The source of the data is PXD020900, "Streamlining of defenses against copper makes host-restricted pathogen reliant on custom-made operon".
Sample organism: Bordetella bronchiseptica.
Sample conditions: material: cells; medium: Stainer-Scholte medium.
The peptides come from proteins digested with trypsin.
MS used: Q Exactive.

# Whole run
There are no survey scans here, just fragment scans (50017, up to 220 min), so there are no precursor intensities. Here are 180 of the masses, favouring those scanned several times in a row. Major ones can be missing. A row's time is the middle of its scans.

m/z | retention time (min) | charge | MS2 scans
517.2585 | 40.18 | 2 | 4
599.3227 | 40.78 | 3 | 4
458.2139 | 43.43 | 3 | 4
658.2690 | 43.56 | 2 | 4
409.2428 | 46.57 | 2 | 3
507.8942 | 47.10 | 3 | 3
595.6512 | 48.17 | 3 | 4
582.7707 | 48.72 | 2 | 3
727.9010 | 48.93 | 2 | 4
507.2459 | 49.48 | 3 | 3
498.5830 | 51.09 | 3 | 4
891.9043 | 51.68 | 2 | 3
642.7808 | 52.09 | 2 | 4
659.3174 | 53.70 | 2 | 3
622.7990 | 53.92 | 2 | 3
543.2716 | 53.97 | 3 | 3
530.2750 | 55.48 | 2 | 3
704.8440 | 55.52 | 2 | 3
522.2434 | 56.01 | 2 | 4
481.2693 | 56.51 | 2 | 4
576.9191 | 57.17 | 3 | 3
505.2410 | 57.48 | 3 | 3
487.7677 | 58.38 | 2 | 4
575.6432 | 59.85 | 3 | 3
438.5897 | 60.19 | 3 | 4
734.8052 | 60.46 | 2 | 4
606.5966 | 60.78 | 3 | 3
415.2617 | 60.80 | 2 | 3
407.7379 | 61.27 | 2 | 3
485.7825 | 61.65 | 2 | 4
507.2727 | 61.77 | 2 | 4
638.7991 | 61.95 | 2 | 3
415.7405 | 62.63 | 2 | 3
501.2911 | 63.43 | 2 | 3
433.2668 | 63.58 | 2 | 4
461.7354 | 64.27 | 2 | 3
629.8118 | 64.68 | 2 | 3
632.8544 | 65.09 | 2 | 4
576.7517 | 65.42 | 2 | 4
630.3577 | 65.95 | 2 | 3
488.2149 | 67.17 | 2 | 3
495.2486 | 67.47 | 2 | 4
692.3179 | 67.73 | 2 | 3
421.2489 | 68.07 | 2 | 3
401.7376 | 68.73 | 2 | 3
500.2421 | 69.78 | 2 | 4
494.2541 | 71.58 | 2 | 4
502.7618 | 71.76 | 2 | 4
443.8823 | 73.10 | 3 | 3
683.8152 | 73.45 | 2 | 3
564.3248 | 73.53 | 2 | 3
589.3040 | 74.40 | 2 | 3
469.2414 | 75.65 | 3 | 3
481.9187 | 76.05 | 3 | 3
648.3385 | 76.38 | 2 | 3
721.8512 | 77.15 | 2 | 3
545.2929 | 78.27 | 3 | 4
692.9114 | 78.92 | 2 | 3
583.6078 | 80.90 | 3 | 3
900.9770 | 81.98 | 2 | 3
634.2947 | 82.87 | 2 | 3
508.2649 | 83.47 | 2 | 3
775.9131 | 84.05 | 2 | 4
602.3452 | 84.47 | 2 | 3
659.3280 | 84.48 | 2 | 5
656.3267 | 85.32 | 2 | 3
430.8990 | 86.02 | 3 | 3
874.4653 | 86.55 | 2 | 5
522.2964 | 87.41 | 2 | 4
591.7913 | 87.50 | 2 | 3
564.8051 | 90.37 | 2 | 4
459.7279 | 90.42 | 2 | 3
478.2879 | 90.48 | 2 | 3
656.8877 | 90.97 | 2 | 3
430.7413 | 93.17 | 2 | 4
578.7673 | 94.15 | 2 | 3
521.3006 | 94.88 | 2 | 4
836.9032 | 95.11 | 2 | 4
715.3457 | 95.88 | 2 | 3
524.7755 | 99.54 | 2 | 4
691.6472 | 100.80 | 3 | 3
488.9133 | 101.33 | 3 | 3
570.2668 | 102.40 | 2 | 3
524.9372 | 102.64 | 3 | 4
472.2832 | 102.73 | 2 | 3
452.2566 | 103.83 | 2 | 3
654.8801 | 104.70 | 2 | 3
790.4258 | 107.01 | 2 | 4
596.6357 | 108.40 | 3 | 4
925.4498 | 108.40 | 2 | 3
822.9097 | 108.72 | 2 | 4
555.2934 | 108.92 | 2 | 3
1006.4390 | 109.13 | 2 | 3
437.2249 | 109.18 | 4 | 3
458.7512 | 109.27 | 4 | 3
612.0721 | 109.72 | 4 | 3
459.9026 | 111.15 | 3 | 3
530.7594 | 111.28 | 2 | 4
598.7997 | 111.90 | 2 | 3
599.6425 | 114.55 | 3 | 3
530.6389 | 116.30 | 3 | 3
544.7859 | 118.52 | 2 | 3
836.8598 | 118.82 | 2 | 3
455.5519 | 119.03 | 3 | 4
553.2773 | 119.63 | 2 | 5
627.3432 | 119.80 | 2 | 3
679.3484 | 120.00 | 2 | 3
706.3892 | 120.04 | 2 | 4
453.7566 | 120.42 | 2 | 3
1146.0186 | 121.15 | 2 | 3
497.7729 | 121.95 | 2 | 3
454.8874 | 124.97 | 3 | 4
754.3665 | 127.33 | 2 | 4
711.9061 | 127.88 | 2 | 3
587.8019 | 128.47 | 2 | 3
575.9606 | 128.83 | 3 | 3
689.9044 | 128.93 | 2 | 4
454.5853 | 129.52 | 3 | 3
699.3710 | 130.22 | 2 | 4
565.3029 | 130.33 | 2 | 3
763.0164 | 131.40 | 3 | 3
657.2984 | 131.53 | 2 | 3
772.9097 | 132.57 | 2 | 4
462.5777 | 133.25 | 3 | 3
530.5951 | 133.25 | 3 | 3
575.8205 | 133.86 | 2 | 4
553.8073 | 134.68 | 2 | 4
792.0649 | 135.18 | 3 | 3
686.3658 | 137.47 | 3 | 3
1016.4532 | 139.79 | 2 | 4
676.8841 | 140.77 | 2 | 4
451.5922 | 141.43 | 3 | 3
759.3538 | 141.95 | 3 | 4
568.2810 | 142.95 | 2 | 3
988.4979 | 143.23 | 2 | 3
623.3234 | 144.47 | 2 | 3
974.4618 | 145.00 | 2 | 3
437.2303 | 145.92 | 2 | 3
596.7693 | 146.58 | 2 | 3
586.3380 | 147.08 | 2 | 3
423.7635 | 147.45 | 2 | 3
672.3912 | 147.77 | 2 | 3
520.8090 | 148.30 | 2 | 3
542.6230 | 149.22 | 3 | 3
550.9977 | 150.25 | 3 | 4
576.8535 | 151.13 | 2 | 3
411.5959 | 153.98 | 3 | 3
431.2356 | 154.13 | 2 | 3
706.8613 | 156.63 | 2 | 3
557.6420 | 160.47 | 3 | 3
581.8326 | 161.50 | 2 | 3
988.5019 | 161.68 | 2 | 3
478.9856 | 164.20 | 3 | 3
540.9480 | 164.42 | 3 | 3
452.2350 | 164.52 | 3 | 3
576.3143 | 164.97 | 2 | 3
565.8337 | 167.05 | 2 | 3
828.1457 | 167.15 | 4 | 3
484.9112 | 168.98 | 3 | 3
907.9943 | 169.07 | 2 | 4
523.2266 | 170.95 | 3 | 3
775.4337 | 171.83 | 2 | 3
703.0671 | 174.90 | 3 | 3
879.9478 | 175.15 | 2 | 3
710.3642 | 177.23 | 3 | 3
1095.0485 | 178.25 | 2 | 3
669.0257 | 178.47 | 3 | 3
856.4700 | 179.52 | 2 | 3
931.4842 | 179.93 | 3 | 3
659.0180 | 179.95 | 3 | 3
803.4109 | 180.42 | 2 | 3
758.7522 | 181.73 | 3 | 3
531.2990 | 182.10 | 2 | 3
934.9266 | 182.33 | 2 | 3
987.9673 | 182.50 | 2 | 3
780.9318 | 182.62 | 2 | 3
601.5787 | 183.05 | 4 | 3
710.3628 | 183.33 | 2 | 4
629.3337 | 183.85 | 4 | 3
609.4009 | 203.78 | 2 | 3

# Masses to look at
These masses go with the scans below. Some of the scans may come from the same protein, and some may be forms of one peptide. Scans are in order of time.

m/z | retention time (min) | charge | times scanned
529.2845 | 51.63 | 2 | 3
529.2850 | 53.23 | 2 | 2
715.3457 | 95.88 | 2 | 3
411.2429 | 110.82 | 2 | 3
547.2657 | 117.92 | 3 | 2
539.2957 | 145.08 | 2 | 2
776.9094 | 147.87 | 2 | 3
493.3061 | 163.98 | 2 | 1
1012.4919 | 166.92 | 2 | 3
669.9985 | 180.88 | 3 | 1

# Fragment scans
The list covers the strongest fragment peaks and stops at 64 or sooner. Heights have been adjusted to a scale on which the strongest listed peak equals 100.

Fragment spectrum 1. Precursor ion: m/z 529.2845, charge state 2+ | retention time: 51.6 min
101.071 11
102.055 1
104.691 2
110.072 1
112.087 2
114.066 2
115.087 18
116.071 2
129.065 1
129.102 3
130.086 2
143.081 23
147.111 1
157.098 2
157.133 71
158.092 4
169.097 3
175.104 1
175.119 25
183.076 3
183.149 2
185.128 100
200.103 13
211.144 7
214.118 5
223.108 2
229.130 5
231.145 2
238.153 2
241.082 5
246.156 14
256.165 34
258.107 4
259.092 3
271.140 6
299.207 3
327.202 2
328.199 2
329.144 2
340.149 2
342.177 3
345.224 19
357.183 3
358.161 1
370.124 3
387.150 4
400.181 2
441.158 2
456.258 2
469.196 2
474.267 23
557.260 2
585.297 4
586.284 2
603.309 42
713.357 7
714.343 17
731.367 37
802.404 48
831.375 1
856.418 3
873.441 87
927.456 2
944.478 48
Assignments:
101.071 → Imm-Q
102.055 → Imm-E
112.087 → Imm-R-17
115.087 → internal AA-28
143.081 → internal AA
157.133 → a2
158.092 → y1-17
175.119 → y1
185.128 → b2
200.103 → internal AQ
214.118 → internal AAA
229.130 → y2-17
238.153 → b3-18
241.082 → internal EE-18
246.156 → y2
256.165 → b3
258.107 → internal QE
259.092 → internal EE
271.140 → internal AAQ
299.207 → a4
327.202 → b4
328.199 → y3-17
329.144 → internal AQE
340.149 → internal EEV-18
342.177 → internal AAAQ
345.224 → y3
357.183 → y6-18^2+
358.161 → internal EEV
387.150 → internal QEE
400.181 → internal AAQE
456.258 → y4-18
474.267 → y4
585.297 → y5-18
586.284 → y5-17
603.309 → y5
714.343 → y6-17
731.367 → y6
802.404 → y7
856.418 → y8-17
873.441 → y8
927.456 → y9-17
944.478 → y9
Possible sequences:
1) IAAAQEEVAR, firm
Protein: Leucine--tRNA ligase (leuS, Q7WH33)

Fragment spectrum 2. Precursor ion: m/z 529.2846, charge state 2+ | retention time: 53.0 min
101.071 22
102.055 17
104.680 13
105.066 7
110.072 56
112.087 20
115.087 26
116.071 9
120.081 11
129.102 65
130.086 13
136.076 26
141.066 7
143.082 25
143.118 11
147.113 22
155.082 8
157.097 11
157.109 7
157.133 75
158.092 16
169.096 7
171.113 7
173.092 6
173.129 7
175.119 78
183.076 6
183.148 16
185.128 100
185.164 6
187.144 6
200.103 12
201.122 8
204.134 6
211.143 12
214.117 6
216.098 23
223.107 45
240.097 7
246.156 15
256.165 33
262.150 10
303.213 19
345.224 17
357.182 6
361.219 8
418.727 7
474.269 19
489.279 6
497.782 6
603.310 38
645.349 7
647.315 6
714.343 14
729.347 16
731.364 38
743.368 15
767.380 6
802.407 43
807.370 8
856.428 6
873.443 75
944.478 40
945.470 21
The same precursor as scan 1. Shared peaks include scan 1's y2, y3, y4, y5, y6, y7, y8 and y9.
Assignments:
101.071 → Imm-Q
102.055 → Imm-E
112.087 → Imm-R-17
115.087 → internal AA-28
143.082 → internal AA
143.118 → internal VA-28
157.109 → y1-18
157.133 → a2
158.092 → y1-17
171.113 → internal VA
175.119 → y1
185.128 → b2
200.103 → internal AQ
214.117 → internal AAA
246.156 → y2
256.165 → b3
345.224 → y3
357.182 → y6-18^2+
474.269 → y4
603.310 → y5
714.343 → y6-17
731.364 → y6
802.407 → y7
873.443 → y8
944.478 → y9
Possible sequences:
1) IAAAQEEVAR, firm
Protein: Leucine--tRNA ligase (leuS, Q7WH33)

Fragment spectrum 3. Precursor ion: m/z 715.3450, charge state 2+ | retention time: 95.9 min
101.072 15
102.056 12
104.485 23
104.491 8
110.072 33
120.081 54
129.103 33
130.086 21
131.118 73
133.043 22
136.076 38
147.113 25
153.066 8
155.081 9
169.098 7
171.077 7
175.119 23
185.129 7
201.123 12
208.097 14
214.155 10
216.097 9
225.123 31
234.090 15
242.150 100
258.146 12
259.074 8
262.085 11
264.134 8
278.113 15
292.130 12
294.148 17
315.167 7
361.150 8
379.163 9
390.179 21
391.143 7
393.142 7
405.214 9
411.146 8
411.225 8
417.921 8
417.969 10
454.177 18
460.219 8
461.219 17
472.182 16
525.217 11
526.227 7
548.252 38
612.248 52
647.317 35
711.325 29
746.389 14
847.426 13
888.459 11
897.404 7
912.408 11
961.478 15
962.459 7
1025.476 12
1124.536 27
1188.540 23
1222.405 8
Assignments:
101.072 → Imm-Q
129.103 → y1-18
130.086 → y1-17
133.043 → Imm-C(cam)
136.076 → Imm-Y
147.113 → y1
214.155 → a2
225.123 → b2-17
242.150 → b2
258.146 → internal VSA
294.148 → y2
315.167 → internal NTV
361.150 → internal YNT-18
379.163 → internal YNT
390.179 → y3-64
405.214 → b3
454.177 → y3
461.219 → y4-64
525.217 → y4
548.252 → y5-64
612.248 → y5
647.317 → y6-64
746.389 → y7-64
961.478 → y9-64
1025.476 → y9
1124.536 → y10-64
1188.540 → y10
Possible sequences:
1) IQYNTVVSAC(cam)M(ox)K, firm
Protein: Leucine--tRNA ligase (leuS, Q7WH33)

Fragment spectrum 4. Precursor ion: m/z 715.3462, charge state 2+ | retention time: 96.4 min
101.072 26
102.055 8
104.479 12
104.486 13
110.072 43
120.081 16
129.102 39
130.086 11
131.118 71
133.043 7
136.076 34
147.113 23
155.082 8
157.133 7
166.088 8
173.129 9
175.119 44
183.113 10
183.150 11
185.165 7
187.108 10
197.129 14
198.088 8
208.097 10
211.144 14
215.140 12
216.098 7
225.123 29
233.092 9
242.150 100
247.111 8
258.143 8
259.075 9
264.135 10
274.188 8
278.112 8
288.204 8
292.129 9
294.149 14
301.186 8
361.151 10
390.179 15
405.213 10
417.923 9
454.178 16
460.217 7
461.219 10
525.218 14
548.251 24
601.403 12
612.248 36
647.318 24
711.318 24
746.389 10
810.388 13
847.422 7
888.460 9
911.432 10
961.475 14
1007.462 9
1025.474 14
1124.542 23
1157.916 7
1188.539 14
Same precursor as scan 3. Shared peaks include scan 3's b3, y1, y2, y3, y4, y5, y9 and y10.
Assignments:
101.072 → Imm-Q
129.102 → y1-18
130.086 → y1-17
133.043 → Imm-C(cam)
136.076 → Imm-Y
147.113 → y1
225.123 → b2-17
242.150 → b2
258.143 → internal VSA
294.149 → y2
390.179 → y3-64
405.213 → b3
454.178 → y3
461.219 → y4-64
525.218 → y4
548.251 → y5-64
612.248 → y5
647.318 → y6-64
711.318 → y6
746.389 → y7-64
810.388 → y7
911.432 → y8
961.475 → y9-64
1007.462 → y9-18
1025.474 → y9
1124.542 → y10-64
1188.539 → y10
Possible sequences:
1) IQYNTVVSAC(cam)M(ox)K, firm
Protein: Leucine--tRNA ligase (leuS, Q7WH33)

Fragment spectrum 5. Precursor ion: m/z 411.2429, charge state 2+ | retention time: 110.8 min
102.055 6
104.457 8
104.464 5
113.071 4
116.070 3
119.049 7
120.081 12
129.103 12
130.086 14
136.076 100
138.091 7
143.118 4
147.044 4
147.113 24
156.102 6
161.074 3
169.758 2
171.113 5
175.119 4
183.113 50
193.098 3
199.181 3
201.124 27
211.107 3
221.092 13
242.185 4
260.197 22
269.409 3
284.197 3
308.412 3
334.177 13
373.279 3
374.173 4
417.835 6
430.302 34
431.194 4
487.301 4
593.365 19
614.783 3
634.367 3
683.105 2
Assignments:
102.055 → a1
129.103 → y1-18
130.086 → y1-17
136.076 → Imm-Y
143.118 → internal GL-28
147.113 → y1
171.113 → internal GL
193.098 → internal YG-28
201.124 → a2
211.107 → b2-18
221.092 → internal YG
242.185 → y2-18
260.197 → y2
284.197 → internal GLL
334.177 → internal YGL
373.279 → y3
374.173 → b3-18
430.302 → y4
431.194 → b4-18
593.365 → y5
Possible sequences:
1) EVYGLLK, firm
Protein: Leucine--tRNA ligase (leuS, Q7WH33)

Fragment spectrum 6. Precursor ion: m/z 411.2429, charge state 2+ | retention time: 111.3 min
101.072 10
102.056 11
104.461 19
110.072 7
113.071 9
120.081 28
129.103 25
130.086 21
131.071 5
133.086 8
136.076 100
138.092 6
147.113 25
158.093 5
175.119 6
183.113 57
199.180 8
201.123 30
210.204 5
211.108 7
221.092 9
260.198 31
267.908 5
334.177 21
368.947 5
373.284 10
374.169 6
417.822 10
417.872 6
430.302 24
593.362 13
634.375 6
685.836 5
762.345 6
The same precursor as scan 5. Shared peaks include scan 5's y1, y2, y3, y4 and y5.
Assignments:
102.056 → a1
129.103 → y1-18
130.086 → y1-17
136.076 → Imm-Y
147.113 → y1
201.123 → a2
211.108 → b2-18
221.092 → internal YG
260.198 → y2
334.177 → internal YGL
373.284 → y3
374.169 → b3-18
430.302 → y4
593.362 → y5
Possible sequences:
1) EVYGLLK, firm
Protein: Leucine--tRNA ligase (leuS, Q7WH33)

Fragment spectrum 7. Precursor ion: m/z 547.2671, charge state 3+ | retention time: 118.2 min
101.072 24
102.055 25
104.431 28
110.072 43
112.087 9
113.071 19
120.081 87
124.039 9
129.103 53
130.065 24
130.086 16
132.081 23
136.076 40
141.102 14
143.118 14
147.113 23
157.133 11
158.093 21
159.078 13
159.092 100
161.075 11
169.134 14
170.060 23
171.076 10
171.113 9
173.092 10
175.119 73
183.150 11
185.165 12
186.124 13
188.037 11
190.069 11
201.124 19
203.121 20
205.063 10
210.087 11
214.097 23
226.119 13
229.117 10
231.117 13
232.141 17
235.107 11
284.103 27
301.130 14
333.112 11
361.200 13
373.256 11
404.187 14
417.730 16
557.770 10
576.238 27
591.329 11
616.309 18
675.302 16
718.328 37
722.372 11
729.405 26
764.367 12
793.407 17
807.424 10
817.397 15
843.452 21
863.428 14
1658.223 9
Assignments: none made
Possible sequences: unassigned

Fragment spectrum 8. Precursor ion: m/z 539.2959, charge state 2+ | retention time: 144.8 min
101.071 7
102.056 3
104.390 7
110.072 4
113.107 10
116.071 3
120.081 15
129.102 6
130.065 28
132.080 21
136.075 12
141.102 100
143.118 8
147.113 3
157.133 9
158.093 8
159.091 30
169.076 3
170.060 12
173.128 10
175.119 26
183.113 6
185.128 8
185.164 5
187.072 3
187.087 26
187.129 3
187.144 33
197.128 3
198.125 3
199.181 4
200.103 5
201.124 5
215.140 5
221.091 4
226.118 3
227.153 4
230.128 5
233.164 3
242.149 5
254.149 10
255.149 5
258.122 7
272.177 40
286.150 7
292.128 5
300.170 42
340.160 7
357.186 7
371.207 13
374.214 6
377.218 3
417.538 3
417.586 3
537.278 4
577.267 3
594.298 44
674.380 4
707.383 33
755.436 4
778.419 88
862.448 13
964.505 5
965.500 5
Assignments:
101.071 → Imm-Q
136.075 → Imm-Y
157.133 → internal AL-28
158.093 → y1-17
159.091 → Imm-W
175.119 → y1
185.128 → internal AL
200.103 → internal AQ
221.091 → internal GY
230.128 → internal WA-28
242.149 → internal ALG
258.122 → internal WA
272.177 → a2
286.150 → y2-17
292.128 → internal GYA
300.170 → b2
357.186 → y3-17
371.207 → b3
374.214 → y3
537.278 → y4
577.267 → y5-17
594.298 → y5
707.383 → y6
778.419 → y7
964.505 → y8
965.500 → y8 iso1
Possible sequences:
1) LWALGYAQR, firm
Protein: Leucine--tRNA ligase (leuS, Q7WH33)

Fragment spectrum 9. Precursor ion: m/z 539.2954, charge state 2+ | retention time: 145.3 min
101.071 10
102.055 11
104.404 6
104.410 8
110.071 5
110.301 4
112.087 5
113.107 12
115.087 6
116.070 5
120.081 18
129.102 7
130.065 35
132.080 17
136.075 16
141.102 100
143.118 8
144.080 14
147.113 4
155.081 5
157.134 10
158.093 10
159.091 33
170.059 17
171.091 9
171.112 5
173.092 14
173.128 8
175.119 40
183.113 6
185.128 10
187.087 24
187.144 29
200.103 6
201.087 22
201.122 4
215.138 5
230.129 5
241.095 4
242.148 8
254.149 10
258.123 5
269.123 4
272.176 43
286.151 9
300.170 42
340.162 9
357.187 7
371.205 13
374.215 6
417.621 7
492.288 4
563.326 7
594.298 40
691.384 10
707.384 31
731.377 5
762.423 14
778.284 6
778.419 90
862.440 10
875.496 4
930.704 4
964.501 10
The same precursor as scan 8. Shared peaks include scan 8's b2, b3, y1, y3, y5, y6, y7 and y8.
Assignments:
101.071 → Imm-Q
112.087 → Imm-R-17
136.075 → Imm-Y
143.118 → internal LG-28
157.134 → internal AL-28
158.093 → y1-17
159.091 → Imm-W
171.112 → internal LG
175.119 → y1
185.128 → internal AL
200.103 → internal AQ
230.129 → internal WA-28
242.148 → internal ALG
258.123 → internal WA
272.176 → a2
286.151 → y2-17
300.170 → b2
357.187 → y3-17
371.205 → b3
374.215 → y3
594.298 → y5
707.384 → y6
778.419 → y7
964.501 → y8
Possible sequences:
1) LWALGYAQR, firm
Protein: Leucine--tRNA ligase (leuS, Q7WH33)

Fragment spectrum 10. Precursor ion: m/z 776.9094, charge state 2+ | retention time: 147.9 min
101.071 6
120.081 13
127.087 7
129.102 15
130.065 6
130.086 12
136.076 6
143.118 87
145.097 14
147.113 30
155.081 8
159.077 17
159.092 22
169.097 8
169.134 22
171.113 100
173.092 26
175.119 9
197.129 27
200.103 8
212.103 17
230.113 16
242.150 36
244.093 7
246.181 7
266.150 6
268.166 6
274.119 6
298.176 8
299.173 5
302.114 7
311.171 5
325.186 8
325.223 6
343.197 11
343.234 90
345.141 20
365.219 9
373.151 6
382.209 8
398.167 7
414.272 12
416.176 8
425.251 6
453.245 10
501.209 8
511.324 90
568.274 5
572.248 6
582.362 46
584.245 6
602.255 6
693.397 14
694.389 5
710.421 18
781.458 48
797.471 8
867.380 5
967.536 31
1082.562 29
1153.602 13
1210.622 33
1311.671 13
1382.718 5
Assignments:
101.071 → Imm-Q
129.102 → y1-18
130.086 → y1-17
143.118 → a2
145.097 → internal AT-28
147.113 → y1
155.081 → internal AT-18
159.077 → internal TG
159.092 → Imm-W
169.097 → internal AP
169.134 → internal PV-28
171.113 → b2
173.092 → internal AT
197.129 → internal PV
200.103 → internal AQ
212.103 → internal ATG-18
230.113 → internal ATG
242.150 → b3
244.093 → internal GAD
246.181 → y2
266.150 → internal PAP
268.166 → internal APV
274.119 → internal DW-28
302.114 → internal DW
325.186 → b4-18
325.223 → y3-18
343.197 → b4
343.234 → y3
345.141 → internal TGAD
365.219 → internal PAPV
373.151 → internal ADW
382.209 → b5-18
414.272 → y4
453.245 → b6-18
501.209 → internal DWAQ
511.324 → y5
568.274 → b7-18
582.362 → y6
693.397 → y7-17
710.421 → y7
781.458 → y8
967.536 → y9
1082.562 → y10
1153.602 → y11
1210.622 → y12
1311.671 → y13
1382.718 → y14
Possible sequences:
1) GLATGADWAQAPAPVK, firm
Protein: Leucine--tRNA ligase (leuS, Q7WH33)

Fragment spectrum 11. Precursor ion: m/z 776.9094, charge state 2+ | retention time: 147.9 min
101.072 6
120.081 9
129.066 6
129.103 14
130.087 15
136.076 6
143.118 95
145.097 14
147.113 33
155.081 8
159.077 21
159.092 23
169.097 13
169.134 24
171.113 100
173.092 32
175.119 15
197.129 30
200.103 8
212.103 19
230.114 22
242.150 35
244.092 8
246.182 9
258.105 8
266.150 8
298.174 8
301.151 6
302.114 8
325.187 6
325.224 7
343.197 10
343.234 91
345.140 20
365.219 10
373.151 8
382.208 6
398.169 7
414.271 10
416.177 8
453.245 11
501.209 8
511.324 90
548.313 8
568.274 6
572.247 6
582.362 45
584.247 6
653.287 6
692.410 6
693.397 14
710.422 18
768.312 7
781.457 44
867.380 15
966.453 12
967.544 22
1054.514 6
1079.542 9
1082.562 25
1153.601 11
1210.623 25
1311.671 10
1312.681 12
The same precursor as scan 10 and at about the same time. The peaks in common include scan 10's y6, y7, y8, y9, y10, y11, y12 and y13.
Assignments:
101.072 → Imm-Q
129.066 → internal GA
129.103 → y1-18
130.087 → y1-17
143.118 → a2
145.097 → internal AT-28
147.113 → y1
155.081 → internal AT-18
159.077 → internal TG
159.092 → Imm-W
169.097 → internal AP
169.134 → internal PV-28
171.113 → b2
173.092 → internal AT
197.129 → internal PV
200.103 → internal AQ
212.103 → internal ATG-18
230.114 → internal ATG
242.150 → b3
244.092 → internal GAD
246.182 → y2
266.150 → internal PAP
301.151 → internal ATGA
302.114 → internal DW
325.187 → b4-18
325.224 → y3-18
343.197 → b4
343.234 → y3
345.140 → internal TGAD
365.219 → internal PAPV
373.151 → internal ADW
382.208 → b5-18
414.271 → y4
453.245 → b6-18
501.209 → internal DWAQ
511.324 → y5
568.274 → b7-18
582.362 → y6
693.397 → y7-17
710.422 → y7
781.457 → y8
967.544 → y9
1082.562 → y10
1153.601 → y11
1210.623 → y12
1311.671 → y13
1312.681 → y13 iso1
Possible sequences:
1) GLATGADWAQAPAPVK, firm
Protein: Leucine--tRNA ligase (leuS, Q7WH33)
Likely interfering peptide: AEGAM(ox)LVVDESFDR (2+), giving y1 175.119, y5 653.287, y6 768.312, y7 867.380, y8 966.453, y9 1079.542

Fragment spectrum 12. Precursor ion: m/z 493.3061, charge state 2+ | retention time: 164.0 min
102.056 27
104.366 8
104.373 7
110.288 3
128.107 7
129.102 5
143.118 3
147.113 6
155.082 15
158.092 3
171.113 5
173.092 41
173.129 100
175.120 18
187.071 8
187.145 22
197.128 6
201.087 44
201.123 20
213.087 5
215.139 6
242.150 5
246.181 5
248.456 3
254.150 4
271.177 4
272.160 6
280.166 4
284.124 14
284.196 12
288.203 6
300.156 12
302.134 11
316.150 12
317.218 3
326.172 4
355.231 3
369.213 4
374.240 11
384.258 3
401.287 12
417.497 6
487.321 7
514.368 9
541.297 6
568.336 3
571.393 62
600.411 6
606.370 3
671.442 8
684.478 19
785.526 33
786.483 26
Assignments:
102.056 → Imm-E
143.118 → internal LG-28
158.092 → y1-17
171.113 → internal LG
173.092 → a2
175.120 → y1
187.145 → internal TL-28
197.128 → internal TL-18
201.087 → b2
215.139 → internal TL
254.150 → internal TLG-18
271.177 → y2-17
272.160 → internal TLG
284.124 → b3-18
284.196 → internal LGL
288.203 → y2
302.134 → b3
384.258 → y3-17
401.287 → y3
514.368 → y4
571.393 → y5
684.478 → y6
785.526 → y7
Possible sequences:
1) AETLGLLLR, firm
Protein: Leucine--tRNA ligase (leuS, Q7WH33)
Likely interfering peptide: SLDALIGAVK (2+), giving y1 147.113, b2 201.123, y2 246.181, b3 316.150, y3 317.218, y4 374.240, y5 487.321, y6 600.411, y7 671.442

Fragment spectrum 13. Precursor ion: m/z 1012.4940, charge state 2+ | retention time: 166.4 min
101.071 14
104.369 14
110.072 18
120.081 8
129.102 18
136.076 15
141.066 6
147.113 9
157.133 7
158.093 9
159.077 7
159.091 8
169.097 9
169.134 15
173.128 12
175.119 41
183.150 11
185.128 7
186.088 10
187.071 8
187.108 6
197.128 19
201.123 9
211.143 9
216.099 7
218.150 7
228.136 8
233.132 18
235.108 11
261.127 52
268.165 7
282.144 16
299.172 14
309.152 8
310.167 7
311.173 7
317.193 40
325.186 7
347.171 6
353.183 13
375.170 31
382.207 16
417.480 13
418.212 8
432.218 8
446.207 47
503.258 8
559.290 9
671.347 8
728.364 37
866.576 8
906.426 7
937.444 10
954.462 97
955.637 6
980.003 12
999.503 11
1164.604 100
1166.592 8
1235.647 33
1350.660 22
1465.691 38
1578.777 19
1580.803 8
Assignments:
157.133 → internal AI-28
158.093 → y1-17
159.077 → internal DA-28
169.097 → internal AP
175.119 → y1
183.150 → internal PL-28
185.128 → internal AI
186.088 → internal NA
187.071 → internal DA
197.128 → b2-64
211.143 → internal PL
228.136 → internal LN
233.132 → a2
261.127 → b2
299.172 → internal LNA
311.173 → b3-64
317.193 → y3
347.171 → a3
375.170 → b3
382.207 → b4-64
418.212 → a4
432.218 → y4
446.207 → b4
503.258 → y5
559.290 → b5
671.347 → y7
728.364 → y8
937.444 → y10-17
954.462 → y10
1164.604 → y12
1235.647 → y13
1350.660 → y14
1465.691 → y15
1578.777 → y16
Possible sequences:
1) M(ox)LNAIDDAPLPEGPAADAAR, firm
Protein: Leucine--tRNA ligase (leuS, Q7WH33)

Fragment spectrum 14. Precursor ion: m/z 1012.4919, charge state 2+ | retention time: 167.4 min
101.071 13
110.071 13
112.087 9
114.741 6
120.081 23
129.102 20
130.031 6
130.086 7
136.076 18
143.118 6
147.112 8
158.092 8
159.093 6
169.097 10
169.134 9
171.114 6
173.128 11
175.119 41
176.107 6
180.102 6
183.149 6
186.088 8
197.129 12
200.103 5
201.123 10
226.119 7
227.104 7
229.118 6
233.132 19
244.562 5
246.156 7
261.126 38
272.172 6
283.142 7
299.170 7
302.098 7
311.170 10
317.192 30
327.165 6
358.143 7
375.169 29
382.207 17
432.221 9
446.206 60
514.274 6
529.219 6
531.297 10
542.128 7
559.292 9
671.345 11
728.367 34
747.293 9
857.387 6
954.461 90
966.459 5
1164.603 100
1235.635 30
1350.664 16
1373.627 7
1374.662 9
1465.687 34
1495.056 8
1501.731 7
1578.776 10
The same precursor as scan 13. Shared peaks include that scan's y7, y8, y10, y12, y13, y14, y15 and y16.
Assignments:
112.087 → Imm-R-17
158.092 → y1-17
169.097 → internal AP
175.119 → y1
186.088 → internal NA
197.129 → b2-64
201.123 → internal ID-28
226.119 → internal GPA
227.104 → internal PE
229.118 → internal ID
233.132 → a2
246.156 → y2
261.126 → b2
299.170 → internal LNA
302.098 → internal DDA
311.170 → b3-64
317.192 → y3
358.143 → b3-17
375.169 → b3
382.207 → b4-64
432.221 → y4
446.206 → b4
531.297 → a5
559.292 → b5
671.345 → y7
728.367 → y8
954.461 → y10
1164.603 → y12
1235.635 → y13
1350.664 → y14
1465.687 → y15
1578.776 → y16
Possible sequences:
1) M(ox)LNAIDDAPLPEGPAADAAR, firm
Protein: Leucine--tRNA ligase (leuS, Q7WH33)

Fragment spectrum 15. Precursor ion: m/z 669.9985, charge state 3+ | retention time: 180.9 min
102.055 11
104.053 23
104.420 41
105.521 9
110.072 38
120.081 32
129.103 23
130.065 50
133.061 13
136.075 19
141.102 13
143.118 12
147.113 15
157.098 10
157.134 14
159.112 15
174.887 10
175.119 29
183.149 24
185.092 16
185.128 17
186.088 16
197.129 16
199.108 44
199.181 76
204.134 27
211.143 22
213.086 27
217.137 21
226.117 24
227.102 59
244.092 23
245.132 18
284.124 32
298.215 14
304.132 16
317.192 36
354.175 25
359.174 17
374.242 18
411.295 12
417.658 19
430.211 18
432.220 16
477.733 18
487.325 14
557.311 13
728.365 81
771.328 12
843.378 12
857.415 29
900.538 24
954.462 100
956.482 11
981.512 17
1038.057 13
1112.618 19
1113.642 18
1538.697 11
Against scan 14, the neutral mass is about 16.00 Da lighter. Shared peaks include that scan's y1, y3, y4, y8 and y10. Shifted by that mass: scan 14's b2 to 245.132, b3 to 359.174, b4 to 430.211.
Assignments:
102.055 → Imm-E
104.053 → Imm-M
175.119 → y1
217.137 → a2
226.117 → internal GPA
245.132 → b2
284.124 → internal DAP
317.192 → y3
359.174 → b3
430.211 → b4
432.220 → y4
477.733 → y10^2+
728.365 → y8
857.415 → y9
954.462 → y10
Possible sequences:
1) MLNAIDDAPLPEGPAADAAR, good
Protein: Leucine--tRNA ligase (leuS, Q7WH33)

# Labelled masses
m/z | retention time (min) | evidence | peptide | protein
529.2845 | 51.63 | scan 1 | IAAAQEEVAR | leuS
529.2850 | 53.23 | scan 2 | IAAAQEEVAR | leuS
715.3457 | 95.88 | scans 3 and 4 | IQYNTVVSAC(cam)M(ox)K | leuS
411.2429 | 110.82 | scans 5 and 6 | EVYGLLK | leuS
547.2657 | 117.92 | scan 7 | not assigned | -
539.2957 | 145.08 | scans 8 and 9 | LWALGYAQR | leuS
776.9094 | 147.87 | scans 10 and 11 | GLATGADWAQAPAPVK | leuS
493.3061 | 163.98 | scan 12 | AETLGLLLR | leuS
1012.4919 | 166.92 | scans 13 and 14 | M(ox)LNAIDDAPLPEGPAADAAR | leuS
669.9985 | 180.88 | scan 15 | MLNAIDDAPLPEGPAADAAR | leuS

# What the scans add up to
- Scans 1, 2, 3, 4, 5, 6, 8, 9, 10, 11, 12, 13, 14 and 15: 7 peptides of Leucine--tRNA ligase (leuS, Q7WH33). These scans cover residues 693-701, 707-722, 727-733, 742-782 and 854-863 of its 885 residues.